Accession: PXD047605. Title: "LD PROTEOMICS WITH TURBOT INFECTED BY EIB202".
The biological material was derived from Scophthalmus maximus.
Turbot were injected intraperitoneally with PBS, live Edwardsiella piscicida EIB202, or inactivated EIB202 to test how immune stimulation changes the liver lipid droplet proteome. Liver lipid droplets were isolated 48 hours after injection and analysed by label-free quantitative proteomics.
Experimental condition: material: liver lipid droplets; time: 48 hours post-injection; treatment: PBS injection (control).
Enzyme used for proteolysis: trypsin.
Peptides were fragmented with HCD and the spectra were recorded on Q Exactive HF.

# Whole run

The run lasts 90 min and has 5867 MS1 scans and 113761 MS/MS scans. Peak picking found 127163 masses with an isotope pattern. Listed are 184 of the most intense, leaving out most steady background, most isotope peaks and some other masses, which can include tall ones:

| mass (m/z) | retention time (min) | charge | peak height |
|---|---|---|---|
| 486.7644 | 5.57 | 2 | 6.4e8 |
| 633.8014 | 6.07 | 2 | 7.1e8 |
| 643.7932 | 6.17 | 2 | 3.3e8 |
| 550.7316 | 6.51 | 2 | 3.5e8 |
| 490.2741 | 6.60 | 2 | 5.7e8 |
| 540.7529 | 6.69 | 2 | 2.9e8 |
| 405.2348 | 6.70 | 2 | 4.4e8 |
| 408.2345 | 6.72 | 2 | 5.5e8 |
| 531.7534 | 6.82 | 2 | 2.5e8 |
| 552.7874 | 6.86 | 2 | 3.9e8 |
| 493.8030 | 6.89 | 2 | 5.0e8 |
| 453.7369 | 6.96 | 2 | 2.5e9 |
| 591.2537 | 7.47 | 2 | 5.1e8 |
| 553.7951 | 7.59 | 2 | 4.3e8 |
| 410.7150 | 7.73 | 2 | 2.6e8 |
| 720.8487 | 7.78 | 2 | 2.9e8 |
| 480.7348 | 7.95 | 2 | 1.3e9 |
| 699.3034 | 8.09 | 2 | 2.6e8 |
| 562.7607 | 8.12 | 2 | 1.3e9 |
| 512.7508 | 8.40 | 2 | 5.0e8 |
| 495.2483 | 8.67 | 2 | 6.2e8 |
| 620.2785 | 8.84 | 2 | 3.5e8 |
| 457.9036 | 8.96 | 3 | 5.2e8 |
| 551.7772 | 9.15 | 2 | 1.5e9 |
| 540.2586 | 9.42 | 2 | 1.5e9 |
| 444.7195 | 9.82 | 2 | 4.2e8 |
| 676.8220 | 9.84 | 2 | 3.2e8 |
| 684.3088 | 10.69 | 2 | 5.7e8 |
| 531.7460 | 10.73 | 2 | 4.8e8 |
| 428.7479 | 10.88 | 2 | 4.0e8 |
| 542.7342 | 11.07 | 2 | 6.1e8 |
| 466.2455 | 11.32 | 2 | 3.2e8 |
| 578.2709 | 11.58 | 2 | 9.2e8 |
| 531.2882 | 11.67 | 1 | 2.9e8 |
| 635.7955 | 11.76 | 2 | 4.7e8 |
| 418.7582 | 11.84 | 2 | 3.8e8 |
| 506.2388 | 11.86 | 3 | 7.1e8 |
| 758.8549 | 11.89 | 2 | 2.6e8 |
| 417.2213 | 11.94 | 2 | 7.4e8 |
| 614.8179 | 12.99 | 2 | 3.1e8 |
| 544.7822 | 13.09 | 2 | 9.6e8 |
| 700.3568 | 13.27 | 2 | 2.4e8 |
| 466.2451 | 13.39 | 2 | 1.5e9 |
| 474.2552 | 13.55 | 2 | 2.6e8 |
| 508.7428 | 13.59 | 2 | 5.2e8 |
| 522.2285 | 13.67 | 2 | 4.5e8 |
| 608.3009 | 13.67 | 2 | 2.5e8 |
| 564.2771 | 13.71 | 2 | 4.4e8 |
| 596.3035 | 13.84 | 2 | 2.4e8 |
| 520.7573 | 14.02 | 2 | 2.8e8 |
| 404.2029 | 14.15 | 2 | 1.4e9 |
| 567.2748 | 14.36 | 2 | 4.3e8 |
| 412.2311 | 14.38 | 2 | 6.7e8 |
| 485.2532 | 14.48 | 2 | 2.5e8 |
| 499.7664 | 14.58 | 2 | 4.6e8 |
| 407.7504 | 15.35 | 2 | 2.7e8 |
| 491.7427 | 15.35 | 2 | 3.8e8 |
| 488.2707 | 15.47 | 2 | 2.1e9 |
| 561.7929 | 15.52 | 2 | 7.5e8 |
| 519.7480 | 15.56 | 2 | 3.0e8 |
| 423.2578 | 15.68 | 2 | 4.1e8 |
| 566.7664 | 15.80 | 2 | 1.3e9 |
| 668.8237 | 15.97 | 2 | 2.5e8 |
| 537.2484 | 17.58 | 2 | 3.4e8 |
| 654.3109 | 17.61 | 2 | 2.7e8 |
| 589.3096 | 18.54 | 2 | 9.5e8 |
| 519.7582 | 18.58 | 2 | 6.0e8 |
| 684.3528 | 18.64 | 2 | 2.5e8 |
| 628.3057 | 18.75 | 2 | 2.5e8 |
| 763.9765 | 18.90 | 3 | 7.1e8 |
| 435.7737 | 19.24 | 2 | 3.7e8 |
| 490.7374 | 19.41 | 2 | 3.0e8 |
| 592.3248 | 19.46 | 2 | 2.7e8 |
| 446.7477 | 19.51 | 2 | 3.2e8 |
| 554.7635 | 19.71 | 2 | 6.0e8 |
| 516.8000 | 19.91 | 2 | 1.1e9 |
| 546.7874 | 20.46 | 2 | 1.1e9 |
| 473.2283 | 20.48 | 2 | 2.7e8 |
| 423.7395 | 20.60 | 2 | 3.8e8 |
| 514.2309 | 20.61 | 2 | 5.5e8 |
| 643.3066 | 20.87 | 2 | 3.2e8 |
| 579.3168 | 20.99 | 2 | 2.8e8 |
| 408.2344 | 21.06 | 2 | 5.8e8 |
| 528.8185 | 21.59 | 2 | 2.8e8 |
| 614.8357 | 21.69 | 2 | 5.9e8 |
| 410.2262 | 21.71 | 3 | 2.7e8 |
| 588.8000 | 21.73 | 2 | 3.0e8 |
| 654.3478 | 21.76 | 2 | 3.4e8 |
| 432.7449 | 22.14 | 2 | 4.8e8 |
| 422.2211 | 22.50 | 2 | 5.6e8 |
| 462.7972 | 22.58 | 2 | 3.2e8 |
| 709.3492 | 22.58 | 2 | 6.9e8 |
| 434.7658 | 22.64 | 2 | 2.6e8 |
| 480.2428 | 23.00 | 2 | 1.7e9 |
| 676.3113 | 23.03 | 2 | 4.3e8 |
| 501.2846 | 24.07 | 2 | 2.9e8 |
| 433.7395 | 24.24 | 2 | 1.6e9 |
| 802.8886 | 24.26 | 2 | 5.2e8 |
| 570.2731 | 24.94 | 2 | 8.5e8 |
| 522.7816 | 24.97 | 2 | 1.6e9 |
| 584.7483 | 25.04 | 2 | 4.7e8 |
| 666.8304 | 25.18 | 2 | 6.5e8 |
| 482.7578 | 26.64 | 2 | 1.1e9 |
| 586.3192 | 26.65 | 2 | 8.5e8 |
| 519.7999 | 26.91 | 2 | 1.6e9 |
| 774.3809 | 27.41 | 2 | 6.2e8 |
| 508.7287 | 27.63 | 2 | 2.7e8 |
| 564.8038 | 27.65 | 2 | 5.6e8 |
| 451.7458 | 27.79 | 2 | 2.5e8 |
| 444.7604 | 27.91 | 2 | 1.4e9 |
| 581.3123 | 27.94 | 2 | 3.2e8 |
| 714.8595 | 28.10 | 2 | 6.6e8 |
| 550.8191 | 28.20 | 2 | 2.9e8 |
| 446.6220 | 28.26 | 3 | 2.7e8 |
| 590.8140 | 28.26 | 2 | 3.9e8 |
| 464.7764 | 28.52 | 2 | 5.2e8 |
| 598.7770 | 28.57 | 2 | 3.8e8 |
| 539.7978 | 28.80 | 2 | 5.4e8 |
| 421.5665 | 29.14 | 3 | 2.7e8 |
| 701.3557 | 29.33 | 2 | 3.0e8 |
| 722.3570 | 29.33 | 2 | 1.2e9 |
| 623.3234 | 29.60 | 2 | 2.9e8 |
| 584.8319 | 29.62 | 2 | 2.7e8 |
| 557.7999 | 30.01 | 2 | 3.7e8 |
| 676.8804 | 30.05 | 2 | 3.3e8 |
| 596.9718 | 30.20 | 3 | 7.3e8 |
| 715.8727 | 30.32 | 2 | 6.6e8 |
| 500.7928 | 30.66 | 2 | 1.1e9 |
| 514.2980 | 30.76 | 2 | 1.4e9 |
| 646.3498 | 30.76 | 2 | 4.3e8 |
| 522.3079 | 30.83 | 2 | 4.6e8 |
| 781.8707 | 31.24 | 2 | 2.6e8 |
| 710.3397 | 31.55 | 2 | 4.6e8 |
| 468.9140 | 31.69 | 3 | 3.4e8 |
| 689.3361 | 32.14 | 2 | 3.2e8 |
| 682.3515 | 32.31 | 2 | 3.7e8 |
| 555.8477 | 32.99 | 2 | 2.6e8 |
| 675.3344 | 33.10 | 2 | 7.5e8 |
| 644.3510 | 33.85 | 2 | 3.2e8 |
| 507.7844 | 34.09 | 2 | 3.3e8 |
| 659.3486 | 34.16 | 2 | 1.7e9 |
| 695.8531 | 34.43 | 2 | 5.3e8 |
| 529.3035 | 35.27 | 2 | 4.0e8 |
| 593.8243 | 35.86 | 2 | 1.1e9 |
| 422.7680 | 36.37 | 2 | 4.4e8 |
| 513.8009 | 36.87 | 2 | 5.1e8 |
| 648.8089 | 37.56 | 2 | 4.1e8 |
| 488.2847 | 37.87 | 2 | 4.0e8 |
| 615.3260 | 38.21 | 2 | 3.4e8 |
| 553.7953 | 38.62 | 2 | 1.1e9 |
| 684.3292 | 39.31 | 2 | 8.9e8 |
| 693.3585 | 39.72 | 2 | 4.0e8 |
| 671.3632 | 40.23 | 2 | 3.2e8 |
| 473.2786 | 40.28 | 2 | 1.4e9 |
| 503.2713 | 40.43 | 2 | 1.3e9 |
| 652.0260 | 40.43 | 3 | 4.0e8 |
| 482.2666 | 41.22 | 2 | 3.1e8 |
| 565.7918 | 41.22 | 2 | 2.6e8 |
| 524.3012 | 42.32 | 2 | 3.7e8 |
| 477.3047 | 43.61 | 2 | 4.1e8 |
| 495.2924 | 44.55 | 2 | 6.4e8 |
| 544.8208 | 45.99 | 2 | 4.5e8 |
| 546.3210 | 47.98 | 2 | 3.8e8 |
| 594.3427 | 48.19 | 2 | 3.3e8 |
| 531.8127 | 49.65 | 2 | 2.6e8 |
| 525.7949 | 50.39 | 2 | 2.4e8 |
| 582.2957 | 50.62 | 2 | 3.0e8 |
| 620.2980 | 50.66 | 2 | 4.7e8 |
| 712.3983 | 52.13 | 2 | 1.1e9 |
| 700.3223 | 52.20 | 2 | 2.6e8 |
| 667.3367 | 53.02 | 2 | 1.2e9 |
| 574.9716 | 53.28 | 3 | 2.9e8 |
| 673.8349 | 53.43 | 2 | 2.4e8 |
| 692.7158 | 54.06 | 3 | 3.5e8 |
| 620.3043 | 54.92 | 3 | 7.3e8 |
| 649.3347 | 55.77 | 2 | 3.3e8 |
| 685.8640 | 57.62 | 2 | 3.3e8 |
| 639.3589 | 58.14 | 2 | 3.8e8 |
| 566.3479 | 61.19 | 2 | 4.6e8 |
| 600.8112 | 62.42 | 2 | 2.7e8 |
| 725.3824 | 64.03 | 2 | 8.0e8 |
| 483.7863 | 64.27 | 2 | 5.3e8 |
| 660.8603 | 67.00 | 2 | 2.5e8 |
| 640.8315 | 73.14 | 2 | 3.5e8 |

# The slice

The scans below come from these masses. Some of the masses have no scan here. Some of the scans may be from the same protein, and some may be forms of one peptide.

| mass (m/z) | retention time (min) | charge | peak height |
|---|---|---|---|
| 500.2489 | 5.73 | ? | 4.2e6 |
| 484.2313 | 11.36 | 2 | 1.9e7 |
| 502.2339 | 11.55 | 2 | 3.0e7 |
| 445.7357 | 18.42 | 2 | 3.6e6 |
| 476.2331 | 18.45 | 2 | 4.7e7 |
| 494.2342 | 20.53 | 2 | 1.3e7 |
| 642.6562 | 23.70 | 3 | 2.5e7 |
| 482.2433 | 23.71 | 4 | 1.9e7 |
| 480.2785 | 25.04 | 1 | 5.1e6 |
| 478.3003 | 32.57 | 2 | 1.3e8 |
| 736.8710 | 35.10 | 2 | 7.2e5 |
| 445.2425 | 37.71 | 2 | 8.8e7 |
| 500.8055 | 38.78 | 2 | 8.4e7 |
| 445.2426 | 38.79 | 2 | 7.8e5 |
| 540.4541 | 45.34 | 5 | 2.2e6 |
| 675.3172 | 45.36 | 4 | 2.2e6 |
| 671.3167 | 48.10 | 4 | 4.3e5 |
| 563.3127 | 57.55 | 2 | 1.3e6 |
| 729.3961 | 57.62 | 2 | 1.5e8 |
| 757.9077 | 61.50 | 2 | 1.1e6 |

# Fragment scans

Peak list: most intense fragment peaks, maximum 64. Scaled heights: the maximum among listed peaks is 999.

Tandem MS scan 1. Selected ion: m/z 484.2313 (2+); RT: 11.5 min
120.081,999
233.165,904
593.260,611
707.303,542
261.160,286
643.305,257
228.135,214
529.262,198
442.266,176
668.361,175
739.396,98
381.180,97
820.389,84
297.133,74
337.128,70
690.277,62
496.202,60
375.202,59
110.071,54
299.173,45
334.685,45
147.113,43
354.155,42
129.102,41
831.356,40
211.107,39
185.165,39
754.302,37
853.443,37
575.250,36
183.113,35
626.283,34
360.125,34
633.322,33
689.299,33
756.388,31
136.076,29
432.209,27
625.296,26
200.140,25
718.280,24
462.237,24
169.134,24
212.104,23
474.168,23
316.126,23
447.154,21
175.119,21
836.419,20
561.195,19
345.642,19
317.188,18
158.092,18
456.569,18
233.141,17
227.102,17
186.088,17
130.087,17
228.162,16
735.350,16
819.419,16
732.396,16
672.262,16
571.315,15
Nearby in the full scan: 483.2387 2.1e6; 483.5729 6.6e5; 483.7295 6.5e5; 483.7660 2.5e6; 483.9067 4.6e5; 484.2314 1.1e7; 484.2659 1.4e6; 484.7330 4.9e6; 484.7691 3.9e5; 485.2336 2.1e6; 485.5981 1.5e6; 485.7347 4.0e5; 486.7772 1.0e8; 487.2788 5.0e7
Hits:
1) FLNPDM(ox)SK 0.99
Peak identities:
F immonium: 120.081
y1-18: 129.102
y1-17: 130.087
y1: 147.113
int. LN-28: 200.140
int. NP: 212.104
int. LN: 228.135
a2: 233.165
b2: 261.160
y5^2: 297.133
y6-17^2: 345.642
y6^2: 354.155
int. PDM(ox): 360.125
b3: 375.202
y3: 381.180
y4-64: 432.209
int. PDM(ox)S: 447.154
int. NPDM(ox): 474.168
y4: 496.202
y5-64: 529.262
y5-18: 575.250
y5: 593.260
y6-64: 643.305
y6-18: 689.299
y6-17: 690.277
y6: 707.303
y7-64: 756.388
y7: 820.389

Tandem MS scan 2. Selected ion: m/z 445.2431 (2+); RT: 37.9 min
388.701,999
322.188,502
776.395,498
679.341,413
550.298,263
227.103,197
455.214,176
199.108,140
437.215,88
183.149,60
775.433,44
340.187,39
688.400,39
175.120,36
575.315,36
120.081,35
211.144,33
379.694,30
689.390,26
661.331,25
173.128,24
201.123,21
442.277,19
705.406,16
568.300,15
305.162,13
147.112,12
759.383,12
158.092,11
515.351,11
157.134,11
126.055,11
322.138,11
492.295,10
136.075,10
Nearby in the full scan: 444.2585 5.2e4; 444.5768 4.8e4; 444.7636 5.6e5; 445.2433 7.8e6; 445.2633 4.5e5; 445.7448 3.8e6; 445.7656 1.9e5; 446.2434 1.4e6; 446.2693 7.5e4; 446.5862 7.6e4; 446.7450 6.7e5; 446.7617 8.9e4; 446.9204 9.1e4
Hits:
1) IPEIDFR 0.99
Peak identities:
F immonium: 120.081
y1-17: 158.092
y1: 175.120
a2: 183.149
int. PE-28: 199.108
b2: 211.144
int. PE: 227.103
y2-17: 305.162
y2: 322.188
b3: 340.187
y6-18^2: 379.694
y6^2: 388.701
y3: 437.215
int. PEID: 455.214
y4: 550.298
b5: 568.300
y5-18: 661.331
y5: 679.341
y6: 776.395

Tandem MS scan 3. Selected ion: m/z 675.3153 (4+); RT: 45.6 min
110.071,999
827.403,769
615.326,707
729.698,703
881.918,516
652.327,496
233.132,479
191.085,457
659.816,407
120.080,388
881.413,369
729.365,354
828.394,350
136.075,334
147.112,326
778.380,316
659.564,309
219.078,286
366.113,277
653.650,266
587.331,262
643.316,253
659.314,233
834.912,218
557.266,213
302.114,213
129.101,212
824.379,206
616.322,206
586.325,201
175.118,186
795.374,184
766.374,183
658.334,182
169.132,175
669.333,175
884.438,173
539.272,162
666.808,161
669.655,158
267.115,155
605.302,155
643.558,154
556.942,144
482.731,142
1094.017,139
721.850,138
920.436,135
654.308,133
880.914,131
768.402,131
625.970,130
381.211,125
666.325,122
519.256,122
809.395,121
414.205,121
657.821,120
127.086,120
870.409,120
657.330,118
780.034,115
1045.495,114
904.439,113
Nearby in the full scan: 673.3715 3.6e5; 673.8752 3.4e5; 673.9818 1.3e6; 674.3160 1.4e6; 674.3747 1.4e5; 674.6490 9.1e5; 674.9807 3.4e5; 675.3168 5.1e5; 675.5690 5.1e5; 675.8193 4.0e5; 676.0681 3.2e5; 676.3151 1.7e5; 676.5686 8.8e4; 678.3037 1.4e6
Hits:
1) M(ox)AM(ox)FPYSAVHIDPEIHPDPHSFK 0.99
Peak identities:
H immonium: 110.071
F immonium: 120.080
y1-18: 129.101
Y immonium: 136.075
y1: 147.112
a2: 191.085
b2: 219.078
b3-64: 302.114
b3: 366.113
y3: 381.211
y7^2: 414.205
y8^2: 482.731
y9^2: 539.272
y14^3: 556.942
y5: 615.326
y11-18^2: 643.316
y11^2: 652.327
prec-64^4: 659.314
prec-64^4+i: 659.564
prec-64^4+2i: 659.816
y19^3: 729.365
y19^3+i: 729.698
y13^2: 766.374
y20^3: 778.380
y7-18: 809.395
y7: 827.403
y14^2: 834.912
y15^2: 884.438

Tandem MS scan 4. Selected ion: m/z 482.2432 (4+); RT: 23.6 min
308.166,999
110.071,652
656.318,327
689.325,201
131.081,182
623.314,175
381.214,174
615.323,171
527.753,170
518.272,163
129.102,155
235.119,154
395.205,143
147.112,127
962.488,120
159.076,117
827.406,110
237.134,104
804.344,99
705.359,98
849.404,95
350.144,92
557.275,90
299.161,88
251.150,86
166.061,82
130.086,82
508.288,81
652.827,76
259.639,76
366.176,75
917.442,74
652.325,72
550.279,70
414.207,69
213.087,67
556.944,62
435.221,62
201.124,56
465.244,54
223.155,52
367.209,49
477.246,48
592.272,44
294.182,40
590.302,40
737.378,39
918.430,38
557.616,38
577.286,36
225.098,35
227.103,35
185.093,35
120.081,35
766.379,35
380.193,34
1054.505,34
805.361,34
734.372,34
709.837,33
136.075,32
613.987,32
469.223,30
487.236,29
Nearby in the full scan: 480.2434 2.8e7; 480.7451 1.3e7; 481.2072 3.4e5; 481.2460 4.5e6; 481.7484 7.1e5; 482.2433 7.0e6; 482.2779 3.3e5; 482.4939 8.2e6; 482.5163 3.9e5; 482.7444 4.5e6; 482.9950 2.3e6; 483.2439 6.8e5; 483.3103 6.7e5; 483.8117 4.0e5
Compared with scan 3, the neutral mass is about 772.29 Da lighter. Shared peaks include that scan's y1, y3, y5, y7, y7^2, y11^2, y13^2 and y14^3.
Hits:
1) SAVHIDPEIHPDPHSFK 0.99
Peak identities:
H immonium: 110.071
F immonium: 120.081
y1-18: 129.102
y1-17: 130.086
a2: 131.081
y1: 147.112
b2: 159.076
int. DP-28: 185.093
int. DP: 213.087
int. HI-28: 223.155
int. HS: 225.098
int. PE: 227.103
int. HP: 235.119
int. VH: 237.134
int. HI: 251.150
y4^2: 259.639
y2: 294.182
y5-18^2: 299.161
y5^2: 308.166
int. HPD: 350.144
int. HID: 366.176
a4: 367.209
int. EIH: 380.193
y3: 381.214
b4: 395.205
y7^2: 414.207
y11^3: 435.221
int. VHID: 465.244
int. PEIH: 477.246
b5: 508.288
y4: 518.272
b10^2: 550.279
y14^3: 556.944
y14^3+i: 557.275
y5: 615.323
b6: 623.314
y11^2: 652.325
y11^2+i: 652.827
b12^2: 656.318
int. PEIHPD: 689.325
y12^2: 709.837
y13^2: 766.379
y7: 827.406
b8: 849.404
b9: 962.488

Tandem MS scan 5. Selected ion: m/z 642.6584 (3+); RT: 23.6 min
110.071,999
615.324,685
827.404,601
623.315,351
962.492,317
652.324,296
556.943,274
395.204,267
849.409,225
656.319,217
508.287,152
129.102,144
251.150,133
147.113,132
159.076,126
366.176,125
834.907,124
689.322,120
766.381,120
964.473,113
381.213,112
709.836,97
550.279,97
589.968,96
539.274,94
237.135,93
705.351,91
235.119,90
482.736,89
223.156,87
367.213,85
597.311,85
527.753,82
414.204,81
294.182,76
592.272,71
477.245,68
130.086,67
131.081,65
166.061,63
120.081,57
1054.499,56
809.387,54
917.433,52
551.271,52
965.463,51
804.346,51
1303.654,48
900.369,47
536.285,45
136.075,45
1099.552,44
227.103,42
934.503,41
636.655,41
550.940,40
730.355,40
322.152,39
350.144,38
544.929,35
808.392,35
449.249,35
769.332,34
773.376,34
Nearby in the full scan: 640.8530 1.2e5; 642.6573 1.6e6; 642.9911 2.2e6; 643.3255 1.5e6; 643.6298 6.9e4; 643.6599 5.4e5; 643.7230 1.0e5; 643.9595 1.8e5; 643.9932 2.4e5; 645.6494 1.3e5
The same neutral mass as scan 4, in a different charge state and at about the same time. Recurring here: scan 4's y3, y5, y7, y7^2, y11^2, y12^2, y13^2 and y14^3.
Hits:
1) SAVHIDPEIHPDPHSFK 0.99
Peak identities:
H immonium: 110.071
F immonium: 120.081
y1-18: 129.102
y1-17: 130.086
a2: 131.081
y1: 147.113
b2: 159.076
int. HI-28: 223.156
int. PE: 227.103
int. HP: 235.119
int. VH: 237.135
int. HI: 251.150
y2: 294.182
int. PHS: 322.152
int. HPD: 350.144
int. HID: 366.176
y3: 381.213
b4: 395.204
y7^2: 414.204
int. PEIH: 477.245
y8^2: 482.736
b5: 508.287
y9^2: 539.274
b10^2: 550.279
y14^3: 556.943
y15^3: 589.968
y5-18: 597.311
y5: 615.324
b6: 623.315
prec-18^3: 636.655
y11^2: 652.324
b12^2: 656.319
int. PEIHPD: 689.322
y12^2: 709.836
y6: 730.355
y13^2: 766.381
b14^2: 773.376
y7-18: 809.387
y7: 827.404
y14^2: 834.907
b8: 849.409
a9: 934.503
b9: 962.492
b10: 1099.552
y11: 1303.654

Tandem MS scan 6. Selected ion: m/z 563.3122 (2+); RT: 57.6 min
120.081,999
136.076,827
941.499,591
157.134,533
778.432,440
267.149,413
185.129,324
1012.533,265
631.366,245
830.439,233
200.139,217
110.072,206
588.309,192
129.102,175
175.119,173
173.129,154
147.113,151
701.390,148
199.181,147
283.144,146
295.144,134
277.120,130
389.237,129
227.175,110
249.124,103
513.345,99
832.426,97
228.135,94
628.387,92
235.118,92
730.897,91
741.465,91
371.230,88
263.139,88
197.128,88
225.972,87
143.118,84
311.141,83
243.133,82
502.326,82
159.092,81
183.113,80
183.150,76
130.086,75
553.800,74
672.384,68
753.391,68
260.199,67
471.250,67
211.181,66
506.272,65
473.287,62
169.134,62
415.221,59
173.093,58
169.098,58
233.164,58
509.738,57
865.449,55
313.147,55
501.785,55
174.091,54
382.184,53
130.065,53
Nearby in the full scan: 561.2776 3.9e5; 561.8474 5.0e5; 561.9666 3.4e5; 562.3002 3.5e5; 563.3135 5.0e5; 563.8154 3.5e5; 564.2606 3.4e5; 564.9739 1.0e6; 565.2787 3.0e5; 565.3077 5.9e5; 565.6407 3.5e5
Hits:
1) LAYFEIELK 0.99
Peak identities:
F immonium: 120.081
y1-18: 129.102
y1-17: 130.086
Y immonium: 136.076
y1: 147.113
a2: 157.134
b2: 185.129
int. EI: 243.133
int. FE-28: 249.124
y2: 260.199
int. FE: 277.120
int. YF-28: 283.144
int. YF: 311.141
y3-18: 371.230
y3: 389.237
y7^2: 471.250
y4: 502.326
y5: 631.366
y6: 778.432
y7: 941.499
y8: 1012.533

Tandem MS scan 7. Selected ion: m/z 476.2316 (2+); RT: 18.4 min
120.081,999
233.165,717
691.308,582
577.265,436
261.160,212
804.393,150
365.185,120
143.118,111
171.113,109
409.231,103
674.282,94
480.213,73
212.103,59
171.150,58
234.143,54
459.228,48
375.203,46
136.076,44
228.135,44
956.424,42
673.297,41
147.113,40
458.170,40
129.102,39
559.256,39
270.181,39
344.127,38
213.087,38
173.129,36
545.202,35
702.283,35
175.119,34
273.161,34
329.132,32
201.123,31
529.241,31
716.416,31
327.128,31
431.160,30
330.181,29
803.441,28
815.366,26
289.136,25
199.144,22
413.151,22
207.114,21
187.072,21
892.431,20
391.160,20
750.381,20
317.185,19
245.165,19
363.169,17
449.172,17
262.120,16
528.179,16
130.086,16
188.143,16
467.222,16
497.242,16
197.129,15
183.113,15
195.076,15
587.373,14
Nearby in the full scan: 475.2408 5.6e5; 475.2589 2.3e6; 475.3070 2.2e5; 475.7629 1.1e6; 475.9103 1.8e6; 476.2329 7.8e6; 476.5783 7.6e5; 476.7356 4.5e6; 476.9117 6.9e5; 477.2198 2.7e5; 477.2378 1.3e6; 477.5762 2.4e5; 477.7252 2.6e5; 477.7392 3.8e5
Against scan 1, this peptide measures about 16.00 Da lighter. Shared peaks include that scan's b2, b3 and y1. Shifted by that mass, divided by the ion's charge: scan 1's y3 to 365.185, y4 to 480.213, y5 to 577.265, y5^2 to 289.136, y6 to 691.308.
Hits:
1) FLNPDMSK 0.90
Peak identities:
F immonium: 120.081
y1-18: 129.102
y1-17: 130.086
y1: 147.113
int. NP: 212.103
int. PD: 213.087
int. LN: 228.135
a2: 233.165
y2: 234.143
b2: 261.160
y5^2: 289.136
int. NPD: 327.128
int. PDM: 344.127
y3: 365.185
b3: 375.203
int. PDMS: 431.160
int. NPDM: 458.170
y4: 480.213
y5-18: 559.256
y5: 577.265
y6-18: 673.297
y6-17: 674.282
y6: 691.308
y7: 804.393

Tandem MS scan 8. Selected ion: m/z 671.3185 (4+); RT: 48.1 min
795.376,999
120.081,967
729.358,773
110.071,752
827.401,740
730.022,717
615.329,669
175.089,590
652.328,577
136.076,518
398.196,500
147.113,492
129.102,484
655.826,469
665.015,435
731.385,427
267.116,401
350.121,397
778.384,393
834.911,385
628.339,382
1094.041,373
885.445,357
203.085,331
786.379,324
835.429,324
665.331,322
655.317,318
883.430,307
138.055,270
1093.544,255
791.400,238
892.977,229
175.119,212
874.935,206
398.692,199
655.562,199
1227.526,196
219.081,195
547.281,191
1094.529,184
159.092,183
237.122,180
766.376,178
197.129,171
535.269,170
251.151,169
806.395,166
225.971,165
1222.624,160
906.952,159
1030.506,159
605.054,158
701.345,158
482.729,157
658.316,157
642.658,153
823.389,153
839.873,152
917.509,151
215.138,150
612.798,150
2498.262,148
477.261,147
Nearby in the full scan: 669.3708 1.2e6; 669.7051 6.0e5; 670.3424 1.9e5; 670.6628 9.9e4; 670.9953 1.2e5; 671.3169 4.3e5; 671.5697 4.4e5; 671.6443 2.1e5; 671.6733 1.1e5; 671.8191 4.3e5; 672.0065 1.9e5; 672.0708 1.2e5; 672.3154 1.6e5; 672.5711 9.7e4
Relative to scan 3, the neutral mass is about 15.99 Da lighter. Recurring here: scan 3's y5, y7, y8^2, y11^2, y13^2, y14^2, y19^3 and y20^3. Shifted by that mass: scan 3's b2 to 203.085, b3 to 350.121.
Hits:
1) MAM(ox)FPYSAVHIDPEIHPDPHSFK 0.60
2) M(ox)AMFPYSAVHIDPEIHPDPHSFK 0.40
Peak identities for the leading candidate:
H immonium: 110.071
F immonium: 120.081
y1-18: 129.102
Y immonium: 136.076
y1: 147.113
a2: 175.089
b2: 203.085
b3: 350.121
y8^2: 482.729
y5: 615.329
y17^3: 642.658
y11^2: 652.328
prec-64^4: 655.317
prec-64^4+i: 655.562
y19^3: 729.358
y13^2: 766.376
y20^3: 778.384
y7: 827.401
y14^2: 834.911
y19^2: 1093.544
y19^2+i: 1094.041

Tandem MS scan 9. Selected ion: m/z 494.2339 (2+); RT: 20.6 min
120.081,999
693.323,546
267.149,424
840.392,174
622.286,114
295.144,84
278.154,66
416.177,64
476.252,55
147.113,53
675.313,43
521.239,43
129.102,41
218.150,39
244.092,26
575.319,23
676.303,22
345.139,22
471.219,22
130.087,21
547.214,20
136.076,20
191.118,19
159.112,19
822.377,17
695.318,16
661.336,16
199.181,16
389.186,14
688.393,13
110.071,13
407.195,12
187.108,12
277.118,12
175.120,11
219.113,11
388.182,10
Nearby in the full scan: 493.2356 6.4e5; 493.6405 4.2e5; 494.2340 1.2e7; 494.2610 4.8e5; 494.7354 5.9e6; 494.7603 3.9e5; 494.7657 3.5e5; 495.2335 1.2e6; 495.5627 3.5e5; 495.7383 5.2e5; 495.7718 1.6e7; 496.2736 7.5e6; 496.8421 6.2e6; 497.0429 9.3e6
Hits:
1) FFATNEMK 0.99
Peak identities:
F immonium: 120.081
y1-18: 129.102
y1-17: 130.087
y1: 147.113
int. FA-28: 191.118
int. FA: 219.113
int. NE: 244.092
a2: 267.149
y2: 278.154
b2: 295.144
int. TNE: 345.139
y3-18: 389.186
y3: 407.195
int. ATNE: 416.177
y4: 521.239
y5: 622.286
y6-18: 675.313
y6-17: 676.303
y6: 693.323
y7-18: 822.377
y7: 840.392

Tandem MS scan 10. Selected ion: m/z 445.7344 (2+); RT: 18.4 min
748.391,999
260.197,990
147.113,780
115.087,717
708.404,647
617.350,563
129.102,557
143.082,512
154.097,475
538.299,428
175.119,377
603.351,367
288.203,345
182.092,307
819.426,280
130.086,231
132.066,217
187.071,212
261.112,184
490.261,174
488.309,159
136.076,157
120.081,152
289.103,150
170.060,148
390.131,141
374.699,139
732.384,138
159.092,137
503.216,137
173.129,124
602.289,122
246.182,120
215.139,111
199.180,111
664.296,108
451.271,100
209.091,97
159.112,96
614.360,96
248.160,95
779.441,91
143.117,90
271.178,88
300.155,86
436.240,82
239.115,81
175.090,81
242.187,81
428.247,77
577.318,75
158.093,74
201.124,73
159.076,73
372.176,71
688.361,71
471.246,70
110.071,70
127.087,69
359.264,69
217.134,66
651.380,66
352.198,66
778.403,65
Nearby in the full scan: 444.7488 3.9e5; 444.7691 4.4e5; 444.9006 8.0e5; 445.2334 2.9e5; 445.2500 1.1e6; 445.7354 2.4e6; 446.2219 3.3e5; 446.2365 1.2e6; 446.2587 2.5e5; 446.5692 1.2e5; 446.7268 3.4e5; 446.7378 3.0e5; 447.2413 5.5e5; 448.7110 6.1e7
Hits:
1) AAMEELVK 0.99
Peak identities:
a2: 115.087
y1-18: 129.102
y1-17: 130.086
b2: 143.082
y1: 147.113
y2: 246.182
y3: 359.264
int. EEL: 372.176
y6^2: 374.699
int. MEE: 390.131
int. EELV: 471.246
y4: 488.309
int. MEEL: 503.216
y5: 617.350
y6: 748.391
y7: 819.426

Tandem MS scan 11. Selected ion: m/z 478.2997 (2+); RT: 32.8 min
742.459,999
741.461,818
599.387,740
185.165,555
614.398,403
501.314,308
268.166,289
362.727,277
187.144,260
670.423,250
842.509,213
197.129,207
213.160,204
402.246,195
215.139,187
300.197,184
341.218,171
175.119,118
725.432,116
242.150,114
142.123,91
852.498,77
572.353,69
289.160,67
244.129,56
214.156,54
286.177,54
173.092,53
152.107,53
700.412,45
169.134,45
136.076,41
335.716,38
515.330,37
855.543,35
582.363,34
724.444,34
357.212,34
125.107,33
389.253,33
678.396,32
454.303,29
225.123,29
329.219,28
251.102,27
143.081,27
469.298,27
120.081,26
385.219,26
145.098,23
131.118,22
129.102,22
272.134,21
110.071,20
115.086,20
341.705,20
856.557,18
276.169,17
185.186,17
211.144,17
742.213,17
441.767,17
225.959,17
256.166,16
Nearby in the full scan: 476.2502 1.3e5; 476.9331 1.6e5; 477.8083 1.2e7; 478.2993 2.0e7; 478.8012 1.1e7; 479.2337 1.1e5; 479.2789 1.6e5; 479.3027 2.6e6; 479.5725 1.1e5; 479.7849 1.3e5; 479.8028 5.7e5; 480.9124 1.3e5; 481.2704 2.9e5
Hits:
1) LTAAPLLTR 0.99
Peak identities:
int. AA-28: 115.086
int. AA: 143.081
int. TA-28: 145.098
int. TA: 173.092
y1: 175.119
a2: 187.144
b2-18: 197.129
int. PL: 211.144
b2: 215.139
int. TAA: 244.129
b3-18: 268.166
y2: 276.169
b3: 286.177
y5^2: 300.197
a4: 329.219
y6^2: 335.716
b4: 357.212
y3: 389.253
prec-18^2: 469.298
y5-17: 582.363
y5: 599.387
y6: 670.423
y7: 741.461
y8: 842.509

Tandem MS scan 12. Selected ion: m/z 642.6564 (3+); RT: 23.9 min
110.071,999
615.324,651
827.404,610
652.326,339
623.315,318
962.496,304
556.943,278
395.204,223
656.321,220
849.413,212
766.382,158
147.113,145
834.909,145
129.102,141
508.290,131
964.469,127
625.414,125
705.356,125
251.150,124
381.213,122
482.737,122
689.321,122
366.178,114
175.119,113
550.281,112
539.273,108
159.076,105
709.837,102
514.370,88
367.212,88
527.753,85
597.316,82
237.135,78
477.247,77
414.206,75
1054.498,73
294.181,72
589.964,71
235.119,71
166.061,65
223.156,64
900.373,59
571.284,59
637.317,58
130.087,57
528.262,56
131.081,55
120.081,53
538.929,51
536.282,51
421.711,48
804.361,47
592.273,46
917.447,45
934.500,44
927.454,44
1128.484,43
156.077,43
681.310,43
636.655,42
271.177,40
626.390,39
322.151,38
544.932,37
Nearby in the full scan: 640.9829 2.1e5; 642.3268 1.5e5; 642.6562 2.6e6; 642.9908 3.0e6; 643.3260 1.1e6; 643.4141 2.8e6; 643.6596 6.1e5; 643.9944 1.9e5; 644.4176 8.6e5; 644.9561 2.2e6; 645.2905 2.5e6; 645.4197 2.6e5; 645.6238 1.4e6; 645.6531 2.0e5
Same neutral mass as scan 4, at another charge and at about the same time. Recurring here: that scan's y3, y5, y7, y7^2, y11^2, y12^2, y13^2 and y14^3.
Hits:
1) SAVHIDPEIHPDPHSFK 0.99
Peak identities:
H immonium: 110.071
F immonium: 120.081
y1-18: 129.102
y1-17: 130.087
a2: 131.081
y1: 147.113
b2: 159.076
int. HI-28: 223.156
int. HP: 235.119
int. VH: 237.135
int. HI: 251.150
y2: 294.181
int. PHS: 322.151
int. HID: 366.178
a4: 367.212
y3: 381.213
b4: 395.204
y7^2: 414.206
int. PEIH: 477.247
y8^2: 482.737
b5: 508.290
y9^2: 539.273
b10^2: 550.281
y14^3: 556.943
y15^3: 589.964
y5-18: 597.316
y5: 615.324
b6: 623.315
prec-18^3: 636.655
y11^2: 652.326
b12^2: 656.321
int. PEIHPD: 689.321
y12^2: 709.837
y13^2: 766.382
y7: 827.404
y14^2: 834.909
b8: 849.413
a9: 934.500
b9: 962.496
y8: 964.469

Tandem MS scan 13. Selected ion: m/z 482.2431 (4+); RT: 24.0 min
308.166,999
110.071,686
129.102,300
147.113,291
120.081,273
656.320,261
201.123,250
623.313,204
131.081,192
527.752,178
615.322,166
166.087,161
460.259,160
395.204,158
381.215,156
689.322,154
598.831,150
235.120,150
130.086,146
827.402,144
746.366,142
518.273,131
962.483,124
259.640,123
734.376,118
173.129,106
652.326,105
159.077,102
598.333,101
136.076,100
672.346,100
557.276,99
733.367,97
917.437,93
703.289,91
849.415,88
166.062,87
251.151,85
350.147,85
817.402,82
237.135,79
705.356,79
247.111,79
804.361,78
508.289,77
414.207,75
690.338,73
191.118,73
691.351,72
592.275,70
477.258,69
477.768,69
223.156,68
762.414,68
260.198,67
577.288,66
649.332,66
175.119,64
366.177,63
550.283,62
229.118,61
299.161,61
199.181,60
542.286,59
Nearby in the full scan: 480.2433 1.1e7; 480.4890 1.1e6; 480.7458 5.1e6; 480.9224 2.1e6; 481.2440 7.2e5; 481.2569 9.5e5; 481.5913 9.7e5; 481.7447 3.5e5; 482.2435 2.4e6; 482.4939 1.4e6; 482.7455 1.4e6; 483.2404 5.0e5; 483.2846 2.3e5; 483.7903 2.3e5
Same precursor as scan 4 and at about the same time. Recurring here: that scan's y3, y4, y4^2, y5, y5^2, y7, y7^2 and y11^2.
Hits:
1) SAVHIDPEIHPDPHSFK 0.99
Peak identities:
H immonium: 110.071
F immonium: 120.081
y1-18: 129.102
y1-17: 130.086
a2: 131.081
y1: 147.113
b2: 159.077
int. ID-28: 201.123
int. HI-28: 223.156
int. ID: 229.118
int. HP: 235.120
int. VH: 237.135
int. HI: 251.151
y4^2: 259.640
y5-18^2: 299.161
y5^2: 308.166
int. HPD: 350.147
int. HID: 366.177
y3: 381.215
b4: 395.204
y7^2: 414.207
b5: 508.289
y4: 518.273
b10^2: 550.283
y5: 615.322
b6: 623.313
y11^2: 652.326
b12^2: 656.320
int. PEIHPD: 689.322
y7: 827.402
b8: 849.415
b9: 962.483

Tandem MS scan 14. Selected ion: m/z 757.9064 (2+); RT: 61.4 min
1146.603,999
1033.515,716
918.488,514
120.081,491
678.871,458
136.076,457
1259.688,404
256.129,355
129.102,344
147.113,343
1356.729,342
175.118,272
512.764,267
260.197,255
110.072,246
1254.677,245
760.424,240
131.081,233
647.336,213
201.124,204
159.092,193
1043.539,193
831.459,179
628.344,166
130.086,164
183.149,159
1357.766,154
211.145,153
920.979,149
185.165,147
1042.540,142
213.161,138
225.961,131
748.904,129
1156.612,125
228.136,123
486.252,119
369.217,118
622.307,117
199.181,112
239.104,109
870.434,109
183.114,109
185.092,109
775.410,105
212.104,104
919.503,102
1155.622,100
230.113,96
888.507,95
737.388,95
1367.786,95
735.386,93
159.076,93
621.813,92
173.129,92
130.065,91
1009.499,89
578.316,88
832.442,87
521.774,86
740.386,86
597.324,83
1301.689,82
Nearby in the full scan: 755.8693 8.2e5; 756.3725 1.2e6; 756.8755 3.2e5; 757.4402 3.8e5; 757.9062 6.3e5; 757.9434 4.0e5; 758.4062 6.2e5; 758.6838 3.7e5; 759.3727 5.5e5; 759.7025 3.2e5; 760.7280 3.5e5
Hits:
1) (cam)-TPILDSALEETLR 0.50
2) anything else 0.50
Peak identities:
a1: 131.081
b1: 159.076
y1: 175.118
int. PI-28: 183.149
int. PI: 211.145
a2: 228.136
b2: 256.129
b3: 369.217
b5: 597.324
y5: 647.336
y12^2: 678.871
b7-18: 737.388
prec-18^2: 748.904
y6: 760.424
y7: 831.459
y8: 918.488
y9: 1033.515
y10: 1146.603
y11: 1259.688
y12: 1356.729

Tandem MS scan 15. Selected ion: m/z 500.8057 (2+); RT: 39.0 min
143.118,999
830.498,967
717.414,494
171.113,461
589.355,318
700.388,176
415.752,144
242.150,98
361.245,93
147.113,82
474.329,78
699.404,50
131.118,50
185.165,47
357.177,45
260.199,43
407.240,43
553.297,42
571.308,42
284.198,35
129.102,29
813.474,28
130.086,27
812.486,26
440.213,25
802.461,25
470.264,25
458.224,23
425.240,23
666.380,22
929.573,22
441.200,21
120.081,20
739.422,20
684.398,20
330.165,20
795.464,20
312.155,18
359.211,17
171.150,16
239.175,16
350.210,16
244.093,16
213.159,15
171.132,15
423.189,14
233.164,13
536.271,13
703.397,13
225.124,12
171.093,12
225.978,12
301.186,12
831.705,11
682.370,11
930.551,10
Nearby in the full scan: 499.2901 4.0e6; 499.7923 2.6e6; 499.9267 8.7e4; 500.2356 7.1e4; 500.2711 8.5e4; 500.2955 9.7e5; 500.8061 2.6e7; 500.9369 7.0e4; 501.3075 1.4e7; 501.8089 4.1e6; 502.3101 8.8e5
Hits:
1) AVLQDLTLK 0.99
Peak identities:
y1-18: 129.102
y1-17: 130.086
a2: 143.118
y1: 147.113
b2: 171.113
int. VL-28: 185.165
int. VL: 213.159
int. LQ: 242.150
int. QD: 244.093
y2: 260.199
b3: 284.198
int. DLT-18: 312.155
int. DLT: 330.165
int. LQD: 357.177
y6^2: 359.211
y3: 361.245
y7-17^2: 407.240
y7^2: 415.752
int. QDLT: 458.224
int. LQDL: 470.264
y4: 474.329
y5: 589.355
y6-18: 699.404
y6-17: 700.388
y6: 717.414
y7-18: 812.486
y7-17: 813.474
y7: 830.498
y8: 929.573

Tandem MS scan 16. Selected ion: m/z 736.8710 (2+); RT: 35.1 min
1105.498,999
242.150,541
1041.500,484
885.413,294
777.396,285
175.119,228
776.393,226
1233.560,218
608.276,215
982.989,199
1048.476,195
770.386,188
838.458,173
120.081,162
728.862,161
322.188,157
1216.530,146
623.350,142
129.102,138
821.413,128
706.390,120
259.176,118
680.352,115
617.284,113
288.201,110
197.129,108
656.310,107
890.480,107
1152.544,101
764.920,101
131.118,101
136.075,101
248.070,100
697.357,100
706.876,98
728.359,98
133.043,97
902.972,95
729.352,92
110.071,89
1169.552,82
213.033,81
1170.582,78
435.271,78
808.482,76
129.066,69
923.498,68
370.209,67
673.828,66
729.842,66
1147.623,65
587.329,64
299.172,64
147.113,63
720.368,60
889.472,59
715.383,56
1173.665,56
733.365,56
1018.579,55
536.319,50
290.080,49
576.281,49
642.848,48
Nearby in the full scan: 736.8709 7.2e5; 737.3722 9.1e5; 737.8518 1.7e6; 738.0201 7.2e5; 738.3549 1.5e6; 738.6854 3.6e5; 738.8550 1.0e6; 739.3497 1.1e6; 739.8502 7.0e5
Relative to scan 2, this peptide measures about 583.26 Da heavier. Recurring here: scan 2's y1, y2 and y6.
Hits:
1) NPDEKIPEIDFR 0.90
Peak identities:
F immonium: 120.081
y1: 175.119
y2: 322.188
b10^2: 576.281
b6: 697.357
prec-17^2: 728.359
prec-17^2+i: 728.862
y6: 776.393
y7: 889.472

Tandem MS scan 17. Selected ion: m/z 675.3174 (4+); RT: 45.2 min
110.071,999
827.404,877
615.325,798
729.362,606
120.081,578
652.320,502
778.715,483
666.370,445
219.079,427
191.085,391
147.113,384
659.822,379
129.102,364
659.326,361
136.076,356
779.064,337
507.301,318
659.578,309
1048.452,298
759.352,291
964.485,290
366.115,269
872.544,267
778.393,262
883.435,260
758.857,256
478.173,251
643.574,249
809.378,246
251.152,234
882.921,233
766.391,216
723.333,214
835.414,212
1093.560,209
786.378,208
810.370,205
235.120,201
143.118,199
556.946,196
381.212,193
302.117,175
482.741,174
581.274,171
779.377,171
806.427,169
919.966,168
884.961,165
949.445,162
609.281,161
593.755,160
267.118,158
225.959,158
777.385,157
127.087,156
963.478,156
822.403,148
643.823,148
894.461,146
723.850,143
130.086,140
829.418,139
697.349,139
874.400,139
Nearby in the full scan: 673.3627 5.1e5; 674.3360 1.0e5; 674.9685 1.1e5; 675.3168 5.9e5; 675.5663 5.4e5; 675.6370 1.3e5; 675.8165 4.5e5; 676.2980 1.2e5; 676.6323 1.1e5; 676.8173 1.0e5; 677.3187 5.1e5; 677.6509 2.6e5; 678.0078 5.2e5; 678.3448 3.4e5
The same precursor as scan 3 and at about the same time. Shared peaks include scan 3's y5, y7, y8^2, y11^2, y13^2, y14^3, y19^3 and y20^3.
Hits:
1) M(ox)AM(ox)FPYSAVHIDPEIHPDPHSFK 0.99
Peak identities:
H immonium: 110.071
F immonium: 120.081
y1-18: 129.102
y1-17: 130.086
Y immonium: 136.076
y1: 147.113
a2: 191.085
b2: 219.079
int. HP: 235.120
int. HI: 251.152
b3-64: 302.117
b3: 366.115
y3: 381.212
y8^2: 482.741
y14^3: 556.946
y5: 615.325
y11-17^2: 643.823
y11^2: 652.320
y19^3: 729.362
y13^2: 766.391
y20^3: 778.393
y7-17: 810.370
y7: 827.404
y16^2: 919.966
y17^2: 963.478

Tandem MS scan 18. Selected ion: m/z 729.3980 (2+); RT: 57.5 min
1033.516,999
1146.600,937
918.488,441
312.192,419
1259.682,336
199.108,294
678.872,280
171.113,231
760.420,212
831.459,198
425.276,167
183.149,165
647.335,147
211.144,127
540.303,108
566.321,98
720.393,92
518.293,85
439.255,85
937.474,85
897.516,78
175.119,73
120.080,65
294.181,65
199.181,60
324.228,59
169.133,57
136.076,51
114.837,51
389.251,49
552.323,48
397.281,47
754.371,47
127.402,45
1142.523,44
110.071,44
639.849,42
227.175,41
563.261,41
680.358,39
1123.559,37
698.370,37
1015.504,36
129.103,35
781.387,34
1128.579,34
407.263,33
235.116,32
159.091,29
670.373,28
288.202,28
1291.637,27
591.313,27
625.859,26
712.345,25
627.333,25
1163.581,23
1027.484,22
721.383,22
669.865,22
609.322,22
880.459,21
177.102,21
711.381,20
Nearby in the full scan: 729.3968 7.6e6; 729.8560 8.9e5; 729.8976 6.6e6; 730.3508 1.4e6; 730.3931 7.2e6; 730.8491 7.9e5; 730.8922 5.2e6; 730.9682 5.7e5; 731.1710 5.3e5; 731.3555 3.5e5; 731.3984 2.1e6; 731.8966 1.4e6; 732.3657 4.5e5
Hits:
1) TPILDSALEETLR 0.99
Peak identities:
a2: 171.113
y1: 175.119
int. PI-28: 183.149
b2: 199.108
int. IL-28: 199.181
int. PI: 211.144
int. IL: 227.175
y2: 288.202
b3-18: 294.181
b3: 312.192
int. PIL: 324.228
y3: 389.251
a4: 397.281
b4-18: 407.263
b4: 425.276
int. PILD: 439.255
y4: 518.293
b5: 540.303
b6-18: 609.322
b6: 627.333
y5: 647.335
y12-18^2: 669.865
a7: 670.373
y12^2: 678.872
b7-18: 680.358
b7: 698.370
prec-18^2: 720.393
y6: 760.420
y7: 831.459
y8: 918.488
y9-18: 1015.504
y9: 1033.516
y10-18: 1128.579
y10: 1146.600
y11: 1259.682

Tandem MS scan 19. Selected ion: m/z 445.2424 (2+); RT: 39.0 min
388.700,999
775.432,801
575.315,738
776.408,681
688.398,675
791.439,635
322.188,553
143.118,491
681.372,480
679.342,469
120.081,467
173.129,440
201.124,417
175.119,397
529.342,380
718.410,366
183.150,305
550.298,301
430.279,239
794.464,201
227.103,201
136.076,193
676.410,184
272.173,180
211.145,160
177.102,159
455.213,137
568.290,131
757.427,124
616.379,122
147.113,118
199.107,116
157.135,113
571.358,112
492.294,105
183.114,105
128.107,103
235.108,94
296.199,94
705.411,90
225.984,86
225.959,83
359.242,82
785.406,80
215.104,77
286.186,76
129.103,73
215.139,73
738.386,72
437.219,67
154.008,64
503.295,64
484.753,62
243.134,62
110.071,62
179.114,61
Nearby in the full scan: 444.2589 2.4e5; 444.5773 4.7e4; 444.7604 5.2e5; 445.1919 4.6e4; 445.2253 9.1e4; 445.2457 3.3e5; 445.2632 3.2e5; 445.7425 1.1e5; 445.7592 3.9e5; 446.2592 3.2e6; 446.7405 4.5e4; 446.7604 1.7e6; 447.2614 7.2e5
The same precursor as scan 2. Recurring here: scan 2's b5, y1, y2, y3, y4, y5, y6 and y6^2.
Hits:
1) IPEIDFR 0.99
Peak identities:
F immonium: 120.081
y1: 175.119
a2: 183.150
b2: 211.145
y2: 322.188
y6^2: 388.700
y3: 437.219
int. PEID: 455.213
y4: 550.298
b5: 568.290
y5: 679.342
y6: 776.408

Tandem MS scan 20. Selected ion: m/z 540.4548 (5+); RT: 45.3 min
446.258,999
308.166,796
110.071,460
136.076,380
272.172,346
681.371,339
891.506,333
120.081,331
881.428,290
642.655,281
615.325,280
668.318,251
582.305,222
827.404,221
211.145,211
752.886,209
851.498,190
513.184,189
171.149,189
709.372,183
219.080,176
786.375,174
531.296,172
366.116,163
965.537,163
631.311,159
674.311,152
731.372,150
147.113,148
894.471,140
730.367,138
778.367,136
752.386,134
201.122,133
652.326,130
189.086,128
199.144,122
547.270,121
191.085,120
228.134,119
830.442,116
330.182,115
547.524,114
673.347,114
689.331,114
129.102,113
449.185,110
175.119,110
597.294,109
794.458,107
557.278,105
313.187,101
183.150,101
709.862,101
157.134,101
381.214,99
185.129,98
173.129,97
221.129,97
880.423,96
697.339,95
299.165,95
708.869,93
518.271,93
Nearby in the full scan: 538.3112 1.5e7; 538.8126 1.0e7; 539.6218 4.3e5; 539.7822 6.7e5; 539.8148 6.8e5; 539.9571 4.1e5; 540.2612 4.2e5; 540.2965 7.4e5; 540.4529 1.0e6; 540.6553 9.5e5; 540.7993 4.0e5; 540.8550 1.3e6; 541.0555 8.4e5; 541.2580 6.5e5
The same neutral mass as scan 17, in a different charge state and at about the same time. The peaks in common include that scan's b2, b3, y1, y3, y5, y7 and y11^2.
Hits:
1) M(ox)AM(ox)FPYSAVHIDPEIHPDPHSFK 0.90
Peak identities:
H immonium: 110.071
F immonium: 120.081
y1-18: 129.102
Y immonium: 136.076
y1: 147.113
a2: 191.085
b2: 219.080
y5^2: 308.166
b3: 366.116
y3: 381.214
b4-64: 449.185
b4: 513.184
y4: 518.271
y5: 615.325
y17^3: 642.655
y11^2: 652.326
y7: 827.404

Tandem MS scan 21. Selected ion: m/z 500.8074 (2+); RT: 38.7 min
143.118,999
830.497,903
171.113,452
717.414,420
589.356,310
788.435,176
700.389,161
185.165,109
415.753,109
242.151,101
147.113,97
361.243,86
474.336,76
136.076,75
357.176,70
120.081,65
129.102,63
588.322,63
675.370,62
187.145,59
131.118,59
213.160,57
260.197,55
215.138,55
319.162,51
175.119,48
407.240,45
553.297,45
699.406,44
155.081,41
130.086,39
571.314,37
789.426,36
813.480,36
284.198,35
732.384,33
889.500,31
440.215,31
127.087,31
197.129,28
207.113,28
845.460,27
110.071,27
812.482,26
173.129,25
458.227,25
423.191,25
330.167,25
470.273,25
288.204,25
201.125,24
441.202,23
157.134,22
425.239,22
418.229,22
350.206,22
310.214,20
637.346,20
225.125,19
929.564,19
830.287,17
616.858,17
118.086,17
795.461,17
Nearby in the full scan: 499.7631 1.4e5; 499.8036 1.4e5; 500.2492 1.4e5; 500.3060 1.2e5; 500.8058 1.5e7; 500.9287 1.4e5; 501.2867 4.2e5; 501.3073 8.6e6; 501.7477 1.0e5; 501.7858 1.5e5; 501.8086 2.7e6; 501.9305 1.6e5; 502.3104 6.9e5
The same precursor as scan 15 and at about the same time. Recurring here: scan 15's y1, y2, y3, y5, y6, y7, y7^2 and y8.
Hits:
1) AVLQDLTLK 0.99
Peak identities:
y1-18: 129.102
y1-17: 130.086
a2: 143.118
y1: 147.113
b2: 171.113
int. VL-28: 185.165
int. VL: 213.160
int. LQ: 242.151
y2: 260.197
b3: 284.198
int. DLT: 330.167
y6-18^2: 350.206
int. LQD: 357.176
y3: 361.243
y7-17^2: 407.240
y7^2: 415.753
int. QDLT: 458.227
y5: 589.356
y6-18: 699.406
y6-17: 700.389
y6: 717.414
y7-18: 812.482
y7: 830.497
y8: 929.564
Further peaks fit a co-eluting peptide: LTLSGLVDGK (2+, m/z 501.80): b2 215.138, y3 319.162, y4 418.229, y7 675.370, y9 889.500

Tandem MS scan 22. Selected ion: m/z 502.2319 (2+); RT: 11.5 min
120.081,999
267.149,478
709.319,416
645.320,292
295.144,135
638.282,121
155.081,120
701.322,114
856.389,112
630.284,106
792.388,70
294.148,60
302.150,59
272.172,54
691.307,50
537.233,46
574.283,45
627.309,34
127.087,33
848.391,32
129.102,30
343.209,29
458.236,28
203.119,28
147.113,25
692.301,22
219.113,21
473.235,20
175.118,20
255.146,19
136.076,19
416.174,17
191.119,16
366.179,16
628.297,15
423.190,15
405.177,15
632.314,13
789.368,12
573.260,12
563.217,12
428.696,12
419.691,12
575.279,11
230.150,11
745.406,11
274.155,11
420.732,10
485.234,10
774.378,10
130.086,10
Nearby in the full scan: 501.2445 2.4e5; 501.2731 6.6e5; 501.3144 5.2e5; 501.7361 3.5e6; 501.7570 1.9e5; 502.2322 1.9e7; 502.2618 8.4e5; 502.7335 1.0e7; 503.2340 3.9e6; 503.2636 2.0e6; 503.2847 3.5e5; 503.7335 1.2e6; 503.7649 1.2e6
Compared with scan 9, this peptide measures about 16.00 Da heavier. The peaks in common include scan 9's b2 and y1. Shifted by that mass: that scan's y2 to 294.148, y3 to 423.190, y4 to 537.233, y5 to 638.282, y6 to 709.319.
Hits:
1) FFATNEM(ox)K 0.99
Peak identities:
F immonium: 120.081
y1-18: 129.102
y1-17: 130.086
y1: 147.113
int. FA-28: 191.119
int. FA: 219.113
y2-64: 230.150
a2: 267.149
y2: 294.148
b2: 295.144
b3: 366.179
y3-18: 405.177
int. ATNE: 416.174
y7-18^2: 419.691
y3: 423.190
y7^2: 428.696
y4-64: 473.235
y4: 537.233
y5-64: 574.283
y5: 638.282
y6-64: 645.320
y6-18: 691.307
b6-18: 692.301
y6: 709.319
y7-64: 792.388
y7: 856.389

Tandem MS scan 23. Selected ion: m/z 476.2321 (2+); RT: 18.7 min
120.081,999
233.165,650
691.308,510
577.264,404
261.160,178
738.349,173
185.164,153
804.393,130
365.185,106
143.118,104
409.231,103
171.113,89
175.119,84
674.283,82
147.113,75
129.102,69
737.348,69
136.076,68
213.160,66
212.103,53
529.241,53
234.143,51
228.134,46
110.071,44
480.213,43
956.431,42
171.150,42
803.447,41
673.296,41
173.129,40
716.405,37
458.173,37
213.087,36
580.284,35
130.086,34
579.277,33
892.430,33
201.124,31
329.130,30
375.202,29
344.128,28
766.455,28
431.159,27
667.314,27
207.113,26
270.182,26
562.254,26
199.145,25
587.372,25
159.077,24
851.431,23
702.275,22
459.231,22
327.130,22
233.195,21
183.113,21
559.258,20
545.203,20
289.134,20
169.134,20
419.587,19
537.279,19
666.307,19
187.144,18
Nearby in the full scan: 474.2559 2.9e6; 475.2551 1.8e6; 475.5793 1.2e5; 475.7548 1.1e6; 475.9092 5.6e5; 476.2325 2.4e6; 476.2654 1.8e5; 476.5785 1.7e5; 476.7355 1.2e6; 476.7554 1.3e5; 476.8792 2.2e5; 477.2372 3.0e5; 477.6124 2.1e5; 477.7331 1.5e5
The same precursor as scan 7 and at about the same time. The peaks in common include that scan's y1, y2, y3, y4, y5, y5^2, y6 and y7.
Hits:
1) FLNPDMSK 0.99
Peak identities:
F immonium: 120.081
y1-18: 129.102
y1-17: 130.086
y1: 147.113
int. NP: 212.103
int. PD: 213.087
int. LN: 228.134
a2: 233.165
y2: 234.143
b2: 261.160
y5^2: 289.134
int. NPD: 327.130
int. PDM: 344.128
y3: 365.185
b3: 375.202
int. PDMS: 431.159
int. NPDM: 458.173
y4: 480.213
y5-18: 559.258
y5: 577.264
y6-18: 673.296
y6-17: 674.283
y6: 691.308
y7: 804.393

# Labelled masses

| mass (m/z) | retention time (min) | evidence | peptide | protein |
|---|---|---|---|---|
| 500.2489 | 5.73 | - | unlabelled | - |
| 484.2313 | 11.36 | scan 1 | FLNPDM(ox)SK | Uncharacterized protein (A0A6A4TL87) |
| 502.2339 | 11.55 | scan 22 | FFATNEM(ox)K | Uncharacterized protein (A0A6A4TL87) |
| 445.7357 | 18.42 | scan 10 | AAMEELVK | coro1a |
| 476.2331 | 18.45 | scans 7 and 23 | FLNPDMSK | Uncharacterized protein (A0A6A4TL87) |
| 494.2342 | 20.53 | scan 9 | FFATNEMK | Uncharacterized protein (A0A6A4TL87) |
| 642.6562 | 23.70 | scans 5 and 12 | SAVHIDPEIHPDPHSFK | Uncharacterized protein (A0A6A4TL87) |
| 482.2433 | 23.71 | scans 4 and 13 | SAVHIDPEIHPDPHSFK | Uncharacterized protein (A0A6A4TL87) |
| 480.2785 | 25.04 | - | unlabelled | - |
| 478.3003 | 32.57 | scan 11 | LTAAPLLTR | Uncharacterized protein (A0A6A4TL87) |
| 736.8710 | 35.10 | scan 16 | NPDEKIPEIDFR | Uncharacterized protein (A0A6A4TL87) |
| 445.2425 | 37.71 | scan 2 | IPEIDFR | Uncharacterized protein (A0A6A4TL87) |
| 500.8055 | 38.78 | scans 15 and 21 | AVLQDLTLK | Uncharacterized protein (A0A6A4TL87) |
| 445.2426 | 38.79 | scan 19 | IPEIDFR | Uncharacterized protein (A0A6A4TL87) |
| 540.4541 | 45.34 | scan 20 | M(ox)AM(ox)FPYSAVHIDPEIHPDPHSFK | Uncharacterized protein (A0A6A4TL87) |
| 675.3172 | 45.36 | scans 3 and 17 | M(ox)AM(ox)FPYSAVHIDPEIHPDPHSFK | Uncharacterized protein (A0A6A4TL87) |
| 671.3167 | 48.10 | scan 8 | MAM(ox)FPYSAVHIDPEIHPDPHSFK (site uncertain) | Uncharacterized protein (A0A6A4TL87) |
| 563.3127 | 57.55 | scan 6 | LAYFEIELK | Uncharacterized protein (A0A6A4TL87) |
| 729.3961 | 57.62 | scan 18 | TPILDSALEETLR | Uncharacterized protein (A0A6A4TL87) |
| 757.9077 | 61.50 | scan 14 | (cam)-TPILDSALEETLR (uncertain) | Uncharacterized protein (A0A6A4TL87), if the peptide is right |

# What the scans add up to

- Scans 1, 2, 3, 4, 5, 6, 7, 8, 9, 11, 12, 13, 15, 16, 17, 18, 19, 20, 21, 22 and 23: 10 peptides of Uncharacterized protein (F2P81_000476, A0A6A4TL87). These scans cover residues 509-539, 554-576, 580-587, 760-767 and 774-794 of its 815 residues. Scan 14 may belong here too.